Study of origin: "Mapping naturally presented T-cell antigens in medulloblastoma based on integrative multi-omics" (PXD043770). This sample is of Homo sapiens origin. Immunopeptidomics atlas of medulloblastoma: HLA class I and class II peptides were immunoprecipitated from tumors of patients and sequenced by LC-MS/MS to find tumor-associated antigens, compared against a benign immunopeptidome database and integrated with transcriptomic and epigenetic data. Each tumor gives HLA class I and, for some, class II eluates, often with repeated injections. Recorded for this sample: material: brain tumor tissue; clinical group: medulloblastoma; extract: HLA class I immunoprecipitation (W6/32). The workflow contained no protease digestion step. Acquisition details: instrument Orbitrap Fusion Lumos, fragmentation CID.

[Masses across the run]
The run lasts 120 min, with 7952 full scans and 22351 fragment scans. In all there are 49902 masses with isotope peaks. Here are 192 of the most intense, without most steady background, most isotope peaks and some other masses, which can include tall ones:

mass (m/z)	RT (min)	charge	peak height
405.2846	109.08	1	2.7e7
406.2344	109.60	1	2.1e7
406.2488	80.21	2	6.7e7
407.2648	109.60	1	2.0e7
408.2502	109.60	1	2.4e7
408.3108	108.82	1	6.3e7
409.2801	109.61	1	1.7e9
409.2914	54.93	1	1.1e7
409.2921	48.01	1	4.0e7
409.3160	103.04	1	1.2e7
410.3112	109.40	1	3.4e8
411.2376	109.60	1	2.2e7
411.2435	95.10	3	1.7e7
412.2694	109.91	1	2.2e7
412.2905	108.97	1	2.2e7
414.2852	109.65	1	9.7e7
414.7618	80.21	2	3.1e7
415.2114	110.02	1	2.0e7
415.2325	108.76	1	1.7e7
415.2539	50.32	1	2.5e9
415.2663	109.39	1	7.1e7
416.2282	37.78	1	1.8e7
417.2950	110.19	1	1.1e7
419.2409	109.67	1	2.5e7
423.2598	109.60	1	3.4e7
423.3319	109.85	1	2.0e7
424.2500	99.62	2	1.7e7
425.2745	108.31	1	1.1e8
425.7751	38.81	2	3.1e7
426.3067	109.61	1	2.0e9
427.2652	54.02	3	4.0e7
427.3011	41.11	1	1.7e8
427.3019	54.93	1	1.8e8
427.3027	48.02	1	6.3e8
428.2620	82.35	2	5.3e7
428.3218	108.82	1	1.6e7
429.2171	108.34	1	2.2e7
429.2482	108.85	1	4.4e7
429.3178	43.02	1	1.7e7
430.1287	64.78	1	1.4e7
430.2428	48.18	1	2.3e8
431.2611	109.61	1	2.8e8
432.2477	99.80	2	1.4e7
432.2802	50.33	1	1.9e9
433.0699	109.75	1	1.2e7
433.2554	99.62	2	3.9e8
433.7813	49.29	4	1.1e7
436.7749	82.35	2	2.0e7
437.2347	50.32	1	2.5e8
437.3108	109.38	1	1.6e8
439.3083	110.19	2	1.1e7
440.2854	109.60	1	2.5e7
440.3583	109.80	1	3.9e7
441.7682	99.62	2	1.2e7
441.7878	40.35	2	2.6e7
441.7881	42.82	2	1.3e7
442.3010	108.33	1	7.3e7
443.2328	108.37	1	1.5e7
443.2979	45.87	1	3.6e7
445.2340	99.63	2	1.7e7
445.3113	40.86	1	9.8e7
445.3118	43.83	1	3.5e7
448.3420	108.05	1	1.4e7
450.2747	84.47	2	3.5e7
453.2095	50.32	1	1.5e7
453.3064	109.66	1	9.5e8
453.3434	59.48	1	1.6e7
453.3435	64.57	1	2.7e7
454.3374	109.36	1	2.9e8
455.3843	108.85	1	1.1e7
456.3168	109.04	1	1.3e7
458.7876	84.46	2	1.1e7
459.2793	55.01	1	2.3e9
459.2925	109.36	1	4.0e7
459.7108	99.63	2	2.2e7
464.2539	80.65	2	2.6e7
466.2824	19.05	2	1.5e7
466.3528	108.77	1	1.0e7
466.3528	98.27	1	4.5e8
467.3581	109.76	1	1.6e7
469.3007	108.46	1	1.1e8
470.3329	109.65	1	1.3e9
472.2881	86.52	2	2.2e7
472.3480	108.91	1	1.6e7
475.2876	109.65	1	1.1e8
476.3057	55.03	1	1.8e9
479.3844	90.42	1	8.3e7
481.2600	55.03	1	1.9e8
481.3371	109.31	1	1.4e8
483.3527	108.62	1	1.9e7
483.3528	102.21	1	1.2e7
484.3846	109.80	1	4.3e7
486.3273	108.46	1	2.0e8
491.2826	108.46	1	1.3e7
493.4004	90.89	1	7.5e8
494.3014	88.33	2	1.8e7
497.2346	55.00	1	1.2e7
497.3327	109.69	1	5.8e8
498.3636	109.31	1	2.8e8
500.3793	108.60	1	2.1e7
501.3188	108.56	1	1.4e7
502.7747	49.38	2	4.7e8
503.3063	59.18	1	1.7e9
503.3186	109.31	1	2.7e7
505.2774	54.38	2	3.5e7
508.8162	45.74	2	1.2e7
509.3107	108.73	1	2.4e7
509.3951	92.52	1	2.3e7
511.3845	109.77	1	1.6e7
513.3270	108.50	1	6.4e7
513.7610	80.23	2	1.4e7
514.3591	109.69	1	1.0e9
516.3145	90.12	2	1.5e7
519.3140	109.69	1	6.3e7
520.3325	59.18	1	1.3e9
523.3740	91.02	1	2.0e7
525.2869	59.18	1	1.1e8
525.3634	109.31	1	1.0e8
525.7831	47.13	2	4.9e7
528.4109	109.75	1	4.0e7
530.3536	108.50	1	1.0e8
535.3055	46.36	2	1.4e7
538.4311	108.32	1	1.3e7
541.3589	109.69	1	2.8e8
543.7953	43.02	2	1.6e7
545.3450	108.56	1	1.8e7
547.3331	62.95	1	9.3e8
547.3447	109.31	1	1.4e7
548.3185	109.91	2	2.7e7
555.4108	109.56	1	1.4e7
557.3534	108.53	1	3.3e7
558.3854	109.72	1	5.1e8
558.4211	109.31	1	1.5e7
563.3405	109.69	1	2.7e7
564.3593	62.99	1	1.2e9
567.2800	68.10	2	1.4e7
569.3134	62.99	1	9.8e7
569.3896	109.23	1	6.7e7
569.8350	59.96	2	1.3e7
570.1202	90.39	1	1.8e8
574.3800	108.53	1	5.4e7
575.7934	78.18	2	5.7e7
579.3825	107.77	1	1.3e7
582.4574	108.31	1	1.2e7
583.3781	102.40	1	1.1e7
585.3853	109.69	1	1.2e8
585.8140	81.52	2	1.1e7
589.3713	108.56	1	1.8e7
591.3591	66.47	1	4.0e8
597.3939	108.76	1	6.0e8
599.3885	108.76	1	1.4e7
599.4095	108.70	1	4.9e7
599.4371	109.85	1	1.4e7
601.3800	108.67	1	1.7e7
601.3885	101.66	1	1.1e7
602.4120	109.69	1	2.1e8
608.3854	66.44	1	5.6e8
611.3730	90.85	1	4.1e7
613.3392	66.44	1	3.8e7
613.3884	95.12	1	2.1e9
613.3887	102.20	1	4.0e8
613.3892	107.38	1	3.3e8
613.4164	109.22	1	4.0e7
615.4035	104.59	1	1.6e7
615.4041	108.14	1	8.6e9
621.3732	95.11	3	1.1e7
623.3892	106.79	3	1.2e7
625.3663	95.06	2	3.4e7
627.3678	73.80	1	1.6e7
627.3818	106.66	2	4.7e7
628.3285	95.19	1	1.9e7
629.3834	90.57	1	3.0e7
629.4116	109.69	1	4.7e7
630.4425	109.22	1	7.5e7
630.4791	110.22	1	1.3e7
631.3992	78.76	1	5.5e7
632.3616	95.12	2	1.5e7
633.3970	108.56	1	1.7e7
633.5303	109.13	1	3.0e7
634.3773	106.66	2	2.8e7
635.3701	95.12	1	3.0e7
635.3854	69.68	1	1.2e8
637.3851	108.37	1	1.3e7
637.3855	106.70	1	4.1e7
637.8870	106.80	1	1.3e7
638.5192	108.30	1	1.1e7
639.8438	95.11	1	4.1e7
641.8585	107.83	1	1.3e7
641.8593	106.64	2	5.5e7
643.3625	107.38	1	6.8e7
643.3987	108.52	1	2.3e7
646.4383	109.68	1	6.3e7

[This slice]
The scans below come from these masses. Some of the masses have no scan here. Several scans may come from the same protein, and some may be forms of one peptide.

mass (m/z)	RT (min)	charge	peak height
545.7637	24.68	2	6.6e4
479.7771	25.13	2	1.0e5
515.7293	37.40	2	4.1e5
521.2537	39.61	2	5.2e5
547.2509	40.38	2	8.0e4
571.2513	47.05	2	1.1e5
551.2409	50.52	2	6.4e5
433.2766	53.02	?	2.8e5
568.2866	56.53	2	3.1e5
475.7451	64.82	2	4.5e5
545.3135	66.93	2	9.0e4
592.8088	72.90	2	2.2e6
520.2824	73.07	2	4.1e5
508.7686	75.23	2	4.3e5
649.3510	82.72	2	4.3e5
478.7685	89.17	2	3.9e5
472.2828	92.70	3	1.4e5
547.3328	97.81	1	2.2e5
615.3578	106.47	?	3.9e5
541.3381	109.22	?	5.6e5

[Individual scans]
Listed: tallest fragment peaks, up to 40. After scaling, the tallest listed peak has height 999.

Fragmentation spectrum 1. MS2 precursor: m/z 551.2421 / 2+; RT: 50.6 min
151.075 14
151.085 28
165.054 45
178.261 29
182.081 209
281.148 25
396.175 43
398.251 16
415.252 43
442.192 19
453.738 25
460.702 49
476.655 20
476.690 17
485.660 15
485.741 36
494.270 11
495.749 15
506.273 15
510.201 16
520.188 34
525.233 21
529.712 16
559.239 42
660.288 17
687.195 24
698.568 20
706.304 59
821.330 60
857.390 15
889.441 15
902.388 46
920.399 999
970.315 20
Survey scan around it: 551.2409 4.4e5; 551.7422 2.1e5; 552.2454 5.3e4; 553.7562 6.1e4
Sequence: SPQETYDVY
Confidence in the match: confident
From: Versican core protein (VCAN, P13611)
Matched peaks: 182.08 [y1], 281.15 [y2], 396.18 [y3], 442.19 [b4], 525.23 [b5-H2O], 559.24 [y4], 660.29 [y5], 706.30 [b6], 821.33 [b7], 902.39 [b8-H2O], 920.40 [b8]

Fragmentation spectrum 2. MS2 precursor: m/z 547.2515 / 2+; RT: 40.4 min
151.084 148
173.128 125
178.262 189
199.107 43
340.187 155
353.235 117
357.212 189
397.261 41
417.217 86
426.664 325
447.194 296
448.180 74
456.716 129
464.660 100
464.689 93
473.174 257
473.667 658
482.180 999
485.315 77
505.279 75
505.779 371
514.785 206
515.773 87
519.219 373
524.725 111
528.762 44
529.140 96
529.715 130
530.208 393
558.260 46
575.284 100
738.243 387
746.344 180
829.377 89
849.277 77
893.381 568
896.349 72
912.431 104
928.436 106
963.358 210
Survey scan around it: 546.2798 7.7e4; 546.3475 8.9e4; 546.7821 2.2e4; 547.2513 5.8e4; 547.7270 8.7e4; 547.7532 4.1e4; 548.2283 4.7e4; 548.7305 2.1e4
Sequence: TVM[Oxidation]NIAEHY
Confidence in the match: confident
From: Eukaryotic translation initiation factor 3 subunit B (EIF3B, P55884)
Matched peaks: 173.13 [a2], 447.19 [y7(2+)], 448.18 [y3], 456.72 [b8(2+)], 519.22 [y4], 558.26 [b5-NH3], 575.28 [b5], 746.34 [y6], 829.38 [y7-CH4SO], 893.38 [y7], 912.43 [b8]

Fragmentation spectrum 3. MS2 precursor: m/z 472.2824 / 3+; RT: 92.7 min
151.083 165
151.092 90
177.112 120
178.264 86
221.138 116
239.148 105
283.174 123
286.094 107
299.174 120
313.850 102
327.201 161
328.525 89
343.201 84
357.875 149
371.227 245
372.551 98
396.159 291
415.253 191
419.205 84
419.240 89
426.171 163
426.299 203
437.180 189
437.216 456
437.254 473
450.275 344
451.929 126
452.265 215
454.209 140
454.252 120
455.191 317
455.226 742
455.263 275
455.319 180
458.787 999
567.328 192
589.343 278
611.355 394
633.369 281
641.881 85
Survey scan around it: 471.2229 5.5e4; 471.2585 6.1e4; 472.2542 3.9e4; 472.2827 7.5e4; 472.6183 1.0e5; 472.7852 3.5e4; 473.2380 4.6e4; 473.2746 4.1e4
Sequence: no peptide assigned

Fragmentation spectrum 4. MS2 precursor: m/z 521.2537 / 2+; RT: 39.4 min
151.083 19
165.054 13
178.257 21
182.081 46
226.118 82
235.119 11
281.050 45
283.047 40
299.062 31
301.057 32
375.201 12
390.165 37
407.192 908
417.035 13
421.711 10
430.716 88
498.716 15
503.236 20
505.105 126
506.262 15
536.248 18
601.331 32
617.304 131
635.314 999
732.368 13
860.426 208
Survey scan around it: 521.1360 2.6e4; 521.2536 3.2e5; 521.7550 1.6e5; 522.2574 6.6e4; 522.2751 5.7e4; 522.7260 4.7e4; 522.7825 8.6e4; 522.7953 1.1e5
Sequence: HPEATVPQY
Confidence in the match: confident
From: Integrin alpha-7 (ITGA7, Q13683)
Matched peaks: 182.08 [y1], 226.12 [internal PQ], 235.12 [b2], 390.17 [y3-NH3], 407.19 [y3], 421.71 [b8-H2O(2+)], 430.72 [b8(2+)], 506.26 [y4], 536.25 [b5], 617.30 [b6-H2O], 635.31 [b6], 732.37 [b7], 860.43 [b8]

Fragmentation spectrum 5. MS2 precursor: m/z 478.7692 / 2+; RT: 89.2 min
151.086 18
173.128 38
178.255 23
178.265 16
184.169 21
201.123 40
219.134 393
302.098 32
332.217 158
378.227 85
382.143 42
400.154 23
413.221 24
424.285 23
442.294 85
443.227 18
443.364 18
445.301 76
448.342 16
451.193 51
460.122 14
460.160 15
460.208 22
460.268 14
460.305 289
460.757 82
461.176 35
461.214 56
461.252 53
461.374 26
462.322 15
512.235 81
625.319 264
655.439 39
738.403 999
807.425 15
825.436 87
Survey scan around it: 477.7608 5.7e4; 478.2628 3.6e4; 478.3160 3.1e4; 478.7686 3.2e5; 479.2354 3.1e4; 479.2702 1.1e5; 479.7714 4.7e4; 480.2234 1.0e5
Sequence: DADPILISL
Confidence in the match: confident
From: Coronin-1B (CORO1B, Q9BR76)
Matched peaks: 201.12 [y2-H2O], 219.13 [y2], 302.10 [b3], 332.22 [y3], 445.30 [y4], 512.24 [b5], 625.32 [b6], 655.44 [y6], 738.40 [b7], 807.43 [b8-H2O], 825.44 [b8]

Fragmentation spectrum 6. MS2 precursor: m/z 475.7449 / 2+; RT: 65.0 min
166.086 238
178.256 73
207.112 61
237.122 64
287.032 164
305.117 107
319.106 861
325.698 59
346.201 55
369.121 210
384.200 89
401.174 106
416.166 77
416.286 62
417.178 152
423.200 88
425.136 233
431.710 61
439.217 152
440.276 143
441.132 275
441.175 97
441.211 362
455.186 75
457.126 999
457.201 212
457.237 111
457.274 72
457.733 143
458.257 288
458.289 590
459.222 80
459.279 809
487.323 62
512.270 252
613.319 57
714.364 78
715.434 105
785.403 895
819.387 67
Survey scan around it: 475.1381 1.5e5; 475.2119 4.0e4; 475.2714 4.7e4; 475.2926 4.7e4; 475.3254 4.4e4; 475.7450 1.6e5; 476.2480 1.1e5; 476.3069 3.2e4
Sequence: VPSDITTAF
Confidence in the match: likely
Other possibilities: LPEATTTAF (unlikely)
Another sequence also explains some of the peaks.
From: Versican core protein (VCAN, P13611), if the peptide is right
Matched peaks, assuming the first: 166.09 [y1], 237.12 [y2], 439.22 [y4], 512.27 [b5], 613.32 [b6], 714.36 [b7], 785.40 [b8]

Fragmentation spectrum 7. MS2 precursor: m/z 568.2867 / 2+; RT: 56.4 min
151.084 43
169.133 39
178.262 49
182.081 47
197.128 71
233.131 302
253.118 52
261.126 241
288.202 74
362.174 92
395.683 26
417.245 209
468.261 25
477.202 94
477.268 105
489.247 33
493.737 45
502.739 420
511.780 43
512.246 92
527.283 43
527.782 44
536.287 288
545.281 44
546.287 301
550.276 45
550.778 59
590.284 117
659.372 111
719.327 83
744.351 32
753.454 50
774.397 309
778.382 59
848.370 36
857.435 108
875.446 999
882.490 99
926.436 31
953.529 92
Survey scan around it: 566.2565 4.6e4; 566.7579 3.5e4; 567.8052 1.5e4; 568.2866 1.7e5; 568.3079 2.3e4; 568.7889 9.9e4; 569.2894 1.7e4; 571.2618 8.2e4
Sequence: M[Oxidation]ITDLEERL
Confidence in the match: confident
From: Myosin-9 (MYH9, P35579)
Matched peaks: 197.13 [b2-CH4SO], 233.13 [a2], 261.13 [b2], 288.20 [y2], 362.17 [b3], 417.25 [y3], 477.20 [b4], 493.74 [b8-H2O(2+)], 502.74 [b8(2+)], 536.29 [parent-CH4SO(2+)], 546.29 [y4], 590.28 [b5], 659.37 [y5], 719.33 [b6], 774.40 [y6], 848.37 [b7], 857.44 [y7-H2O], 875.45 [y7]

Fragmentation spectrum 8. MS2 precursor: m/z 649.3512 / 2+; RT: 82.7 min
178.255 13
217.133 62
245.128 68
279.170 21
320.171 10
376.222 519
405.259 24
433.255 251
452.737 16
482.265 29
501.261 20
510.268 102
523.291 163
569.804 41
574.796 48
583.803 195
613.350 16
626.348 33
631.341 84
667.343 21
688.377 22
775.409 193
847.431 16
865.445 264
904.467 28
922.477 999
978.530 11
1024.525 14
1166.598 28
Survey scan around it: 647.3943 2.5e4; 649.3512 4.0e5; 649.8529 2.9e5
Sequence: RYLPTGSFPFL
Confidence in the match: confident
From: Dolichyl-diphosphooligosaccharide--protein glycosyltransferase subunit TUSC3 (TUSC3, Q13454)
Matched peaks: 217.13 [internal FP-CO], 245.13 [internal FP], 279.17 [y2], 320.17 [b2], 376.22 [y3], 405.26 [a3], 433.26 [b3], 452.74 [b8-H2O(2+)], 501.26 [b9-H2O(2+)], 510.27 [b9(2+)], 523.29 [y4], 574.80 [b10-H2O(2+)], 583.80 [b10(2+)], 613.35 [b5-H2O], 667.34 [y6], 688.38 [b6], 775.41 [b7], 847.43 [y8-H2O], 865.45 [y8], 904.47 [b8-H2O], 922.48 [b8], 978.53 [y9], 1166.60 [b10]

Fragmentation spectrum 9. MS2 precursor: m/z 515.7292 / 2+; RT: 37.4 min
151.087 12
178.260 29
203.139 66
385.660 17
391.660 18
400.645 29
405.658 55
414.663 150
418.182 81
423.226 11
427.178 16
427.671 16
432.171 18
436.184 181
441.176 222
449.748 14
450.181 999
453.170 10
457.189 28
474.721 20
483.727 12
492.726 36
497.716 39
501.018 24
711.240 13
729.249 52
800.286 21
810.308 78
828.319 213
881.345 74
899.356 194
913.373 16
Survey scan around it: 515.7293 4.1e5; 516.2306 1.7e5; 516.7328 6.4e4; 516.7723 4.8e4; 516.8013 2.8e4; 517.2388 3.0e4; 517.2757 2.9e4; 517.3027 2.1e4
Sequence: EGHEEM[Oxidation]VAL
Confidence in the match: confident
From: Ankyrin repeat and KH domain-containing protein 1 (ANKHD1, Q8IWZ3) (or a close relative)
Matched peaks: 203.14 [y2], 405.66 [b7-H2O(2+)], 414.66 [b7(2+)], 441.18 [b8-H2O(2+)], 450.18 [b8(2+)], 453.17 [b4], 483.73 [parent-CH4SO(2+)], 711.24 [b6-H2O], 729.25 [b6], 810.31 [b7-H2O], 828.32 [b7], 881.35 [b8-H2O], 899.36 [b8]

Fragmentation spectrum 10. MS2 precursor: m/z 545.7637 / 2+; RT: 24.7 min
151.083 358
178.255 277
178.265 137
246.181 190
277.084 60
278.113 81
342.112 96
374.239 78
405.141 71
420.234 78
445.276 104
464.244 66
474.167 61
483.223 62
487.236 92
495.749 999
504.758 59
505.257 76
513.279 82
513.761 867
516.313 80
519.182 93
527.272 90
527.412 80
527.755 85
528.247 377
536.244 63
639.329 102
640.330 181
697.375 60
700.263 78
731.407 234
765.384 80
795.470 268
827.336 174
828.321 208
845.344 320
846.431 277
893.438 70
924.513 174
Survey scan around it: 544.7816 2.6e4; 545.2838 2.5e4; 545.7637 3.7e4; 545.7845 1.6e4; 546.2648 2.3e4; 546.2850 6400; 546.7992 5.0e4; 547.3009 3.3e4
Sequence: M[Oxidation]PDNTAAQKV
Confidence in the match: confident
From: Myosin-9 (MYH9, P35579) (or a close relative)
Matched peaks: 246.18 [y2], 342.11 [b3-H2O], 374.24 [y3], 445.28 [y4], 474.17 [b4], 513.76 [parent-CH4SO(2+)], 516.31 [y5], 700.26 [b7-NH3], 731.41 [y7], 827.34 [b8-H2O], 828.32 [b8-NH3], 845.34 [b8], 846.43 [y8]

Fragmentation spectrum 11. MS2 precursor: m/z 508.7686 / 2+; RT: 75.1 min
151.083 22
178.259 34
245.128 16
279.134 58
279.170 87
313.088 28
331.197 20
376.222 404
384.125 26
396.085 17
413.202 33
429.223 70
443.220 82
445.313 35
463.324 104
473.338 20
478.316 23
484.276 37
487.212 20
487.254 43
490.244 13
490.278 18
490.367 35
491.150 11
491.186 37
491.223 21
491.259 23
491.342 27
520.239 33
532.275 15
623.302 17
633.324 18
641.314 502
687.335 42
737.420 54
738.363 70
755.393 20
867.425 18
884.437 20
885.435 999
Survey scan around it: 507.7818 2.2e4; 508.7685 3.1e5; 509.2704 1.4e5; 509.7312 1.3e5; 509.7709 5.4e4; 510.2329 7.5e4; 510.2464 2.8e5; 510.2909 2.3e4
Sequence: VPSEVEPFL
Confidence in the match: confident
From: Sodium-coupled neutral amino acid transporter 5 (SLC38A5, Q8WUX1)
Matched peaks: 245.13 [internal PF], 279.17 [y2], 376.22 [y3], 413.20 [b4], 487.25 [y4-H2O], 623.30 [b6-H2O], 641.31 [b6], 738.36 [b7], 867.43 [b8-H2O], 885.44 [b8]

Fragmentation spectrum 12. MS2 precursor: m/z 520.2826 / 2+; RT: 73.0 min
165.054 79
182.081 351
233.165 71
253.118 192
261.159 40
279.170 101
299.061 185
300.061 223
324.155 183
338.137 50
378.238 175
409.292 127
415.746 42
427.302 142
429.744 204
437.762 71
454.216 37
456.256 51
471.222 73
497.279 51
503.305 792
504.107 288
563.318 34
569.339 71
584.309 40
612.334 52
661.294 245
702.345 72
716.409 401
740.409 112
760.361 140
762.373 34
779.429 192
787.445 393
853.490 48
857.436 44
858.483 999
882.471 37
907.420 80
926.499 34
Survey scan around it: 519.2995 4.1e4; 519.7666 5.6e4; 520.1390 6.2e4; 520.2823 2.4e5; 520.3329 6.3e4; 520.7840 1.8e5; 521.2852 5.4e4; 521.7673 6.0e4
Sequence: DAIRLFAAY
Confidence in the match: confident
From: Phosphatidylinositol-binding clathrin assembly protein (PICALM, Q13492)
Matched peaks: 182.08 [y1], 233.17 [internal LF-CO], 253.12 [y2], 261.16 [internal LF], 324.16 [y3], 429.74 [b8(2+)], 456.26 [b4], 471.22 [y4], 569.34 [b5], 584.31 [y5], 716.41 [b6], 740.41 [y6], 787.45 [b7], 853.49 [y7], 858.48 [b8]

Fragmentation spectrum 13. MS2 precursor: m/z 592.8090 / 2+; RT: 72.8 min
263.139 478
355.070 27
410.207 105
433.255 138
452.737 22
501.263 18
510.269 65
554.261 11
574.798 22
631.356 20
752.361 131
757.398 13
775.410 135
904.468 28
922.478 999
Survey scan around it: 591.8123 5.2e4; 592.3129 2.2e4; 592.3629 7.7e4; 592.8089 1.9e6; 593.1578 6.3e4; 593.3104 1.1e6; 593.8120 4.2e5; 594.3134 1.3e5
Against scan 8, the neutral mass is about 113.08 Da lighter. Recurring here: that scan's b3, b7, b8 and b9(2+). Moved by the same mass: that scan's y3 to 263.14 (y2 here), y4 to 410.21 (y3 here), y6 to 554.26 (y5 here), y8 to 752.36 (y7 here).
Sequence: RYLPTGSFPF
Confidence in the match: confident
From: Dolichyl-diphosphooligosaccharide--protein glycosyltransferase subunit TUSC3 (TUSC3, Q13454)
Matched peaks: 263.14 [y2], 410.21 [y3], 433.26 [b3], 452.74 [b8-H2O(2+)], 501.26 [b9-H2O(2+)], 510.27 [b9(2+)], 554.26 [y5], 631.36 [b5], 752.36 [y7], 757.40 [b7-H2O], 775.41 [b7], 904.47 [b8-H2O], 922.48 [b8]

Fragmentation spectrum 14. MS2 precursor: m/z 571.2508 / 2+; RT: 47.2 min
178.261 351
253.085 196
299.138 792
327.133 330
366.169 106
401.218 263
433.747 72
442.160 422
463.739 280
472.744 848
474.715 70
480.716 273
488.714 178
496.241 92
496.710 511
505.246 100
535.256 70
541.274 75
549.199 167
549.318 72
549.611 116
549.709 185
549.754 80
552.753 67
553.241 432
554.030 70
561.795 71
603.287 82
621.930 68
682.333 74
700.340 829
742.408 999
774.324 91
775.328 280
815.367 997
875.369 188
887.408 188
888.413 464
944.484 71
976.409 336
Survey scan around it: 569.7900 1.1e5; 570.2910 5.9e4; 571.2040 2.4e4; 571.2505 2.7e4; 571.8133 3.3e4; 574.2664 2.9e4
Sequence: YYDPHQATF
Confidence in the match: confident
From: Pecanex-like protein 1 (PCNX1, Q96RV3)
Matched peaks: 299.14 [a2], 327.13 [b2], 442.16 [b3], 480.72 [y8-H2O(2+)], 488.71 [b8(2+)], 603.29 [y5], 682.33 [y6-H2O], 700.34 [y6], 815.37 [y7], 875.37 [b7], 976.41 [b8]

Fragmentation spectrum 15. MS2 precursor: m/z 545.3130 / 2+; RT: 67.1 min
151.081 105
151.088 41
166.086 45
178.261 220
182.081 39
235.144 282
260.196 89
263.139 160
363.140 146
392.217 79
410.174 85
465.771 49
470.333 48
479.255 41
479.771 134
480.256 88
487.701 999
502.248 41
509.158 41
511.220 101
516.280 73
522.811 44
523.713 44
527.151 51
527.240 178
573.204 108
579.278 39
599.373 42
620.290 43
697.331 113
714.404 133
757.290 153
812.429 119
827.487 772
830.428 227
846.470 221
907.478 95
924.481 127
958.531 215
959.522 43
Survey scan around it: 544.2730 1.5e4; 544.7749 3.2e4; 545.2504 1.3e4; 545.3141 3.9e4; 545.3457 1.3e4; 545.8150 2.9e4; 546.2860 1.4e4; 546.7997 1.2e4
Sequence: VYLDEPIKI
Confidence in the match: confident
From: Sarcolemmal membrane-associated protein (SLMAP, Q14BN4)
Matched peaks: 235.14 [a2], 260.20 [y2], 263.14 [b2], 470.33 [y4], 479.77 [b8(2+)], 599.37 [y5], 620.29 [b5], 714.40 [y6], 812.43 [b7-H2O], 827.49 [y7], 830.43 [b7], 958.53 [b8]

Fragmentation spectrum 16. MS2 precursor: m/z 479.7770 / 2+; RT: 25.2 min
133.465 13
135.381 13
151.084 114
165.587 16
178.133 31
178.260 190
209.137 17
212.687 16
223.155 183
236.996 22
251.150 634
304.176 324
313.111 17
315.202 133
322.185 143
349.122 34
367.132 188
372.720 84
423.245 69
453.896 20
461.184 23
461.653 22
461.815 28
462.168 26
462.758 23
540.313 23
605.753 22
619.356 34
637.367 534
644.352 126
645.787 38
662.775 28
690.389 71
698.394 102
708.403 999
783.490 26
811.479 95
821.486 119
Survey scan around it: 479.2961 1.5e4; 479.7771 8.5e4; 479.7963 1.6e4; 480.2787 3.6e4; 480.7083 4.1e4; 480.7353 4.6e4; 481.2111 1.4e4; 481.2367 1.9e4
Sequence: HLAPPQPAK
Confidence in the match: confident
From: Calcipressin-2 (RCAN2, Q14206)
Matched peaks: 223.16 [a2], 251.15 [b2], 304.18 [b3-H2O], 315.20 [y3], 322.19 [b3], 540.31 [y5], 637.37 [y6], 644.35 [b6], 708.40 [y7], 821.49 [y8]

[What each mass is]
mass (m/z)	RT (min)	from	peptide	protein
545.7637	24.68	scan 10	M[Oxidation]PDNTAAQKV	MYH9 (or a close relative)
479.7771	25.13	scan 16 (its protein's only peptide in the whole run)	HLAPPQPAK	RCAN2 (rests on one peptide)
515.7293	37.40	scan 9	EGHEEM[Oxidation]VAL	ANKHD1 (or a close relative)
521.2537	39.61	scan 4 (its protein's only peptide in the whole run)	HPEATVPQY	ITGA7 (rests on one peptide)
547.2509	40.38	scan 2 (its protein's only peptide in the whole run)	TVM[Oxidation]NIAEHY	EIF3B (rests on one peptide)
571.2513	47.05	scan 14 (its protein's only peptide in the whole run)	YYDPHQATF	PCNX1 (rests on one peptide)
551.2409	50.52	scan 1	SPQETYDVY	VCAN
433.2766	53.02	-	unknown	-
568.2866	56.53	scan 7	M[Oxidation]ITDLEERL	MYH9
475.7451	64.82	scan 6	VPSDITTAF (uncertain)	VCAN, if the peptide is right
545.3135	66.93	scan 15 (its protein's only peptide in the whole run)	VYLDEPIKI	SLMAP (rests on one peptide)
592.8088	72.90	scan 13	RYLPTGSFPF	TUSC3
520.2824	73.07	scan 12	DAIRLFAAY	PICALM
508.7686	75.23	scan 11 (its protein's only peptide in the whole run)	VPSEVEPFL	SLC38A5 (rests on one peptide)
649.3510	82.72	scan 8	RYLPTGSFPFL	TUSC3
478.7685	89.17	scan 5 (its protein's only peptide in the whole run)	DADPILISL	CORO1B (rests on one peptide)
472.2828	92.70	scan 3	unknown	-
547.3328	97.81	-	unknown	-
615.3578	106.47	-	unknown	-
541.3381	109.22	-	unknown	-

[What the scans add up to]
- Scans 7 and 10: 2 peptides of Myosin-9 (MYH9, P35579). These scans cover residues 365-374 and 1028-1036 of its 1960 residues. 1 of the peptides could also come from a close relative.
- Scans 8 and 13: 2 peptides of Dolichyl-diphosphooligosaccharide--protein glycosyltransferase subunit TUSC3 (TUSC3, Q13454). These scans cover residues 18-28 of its 348 residues.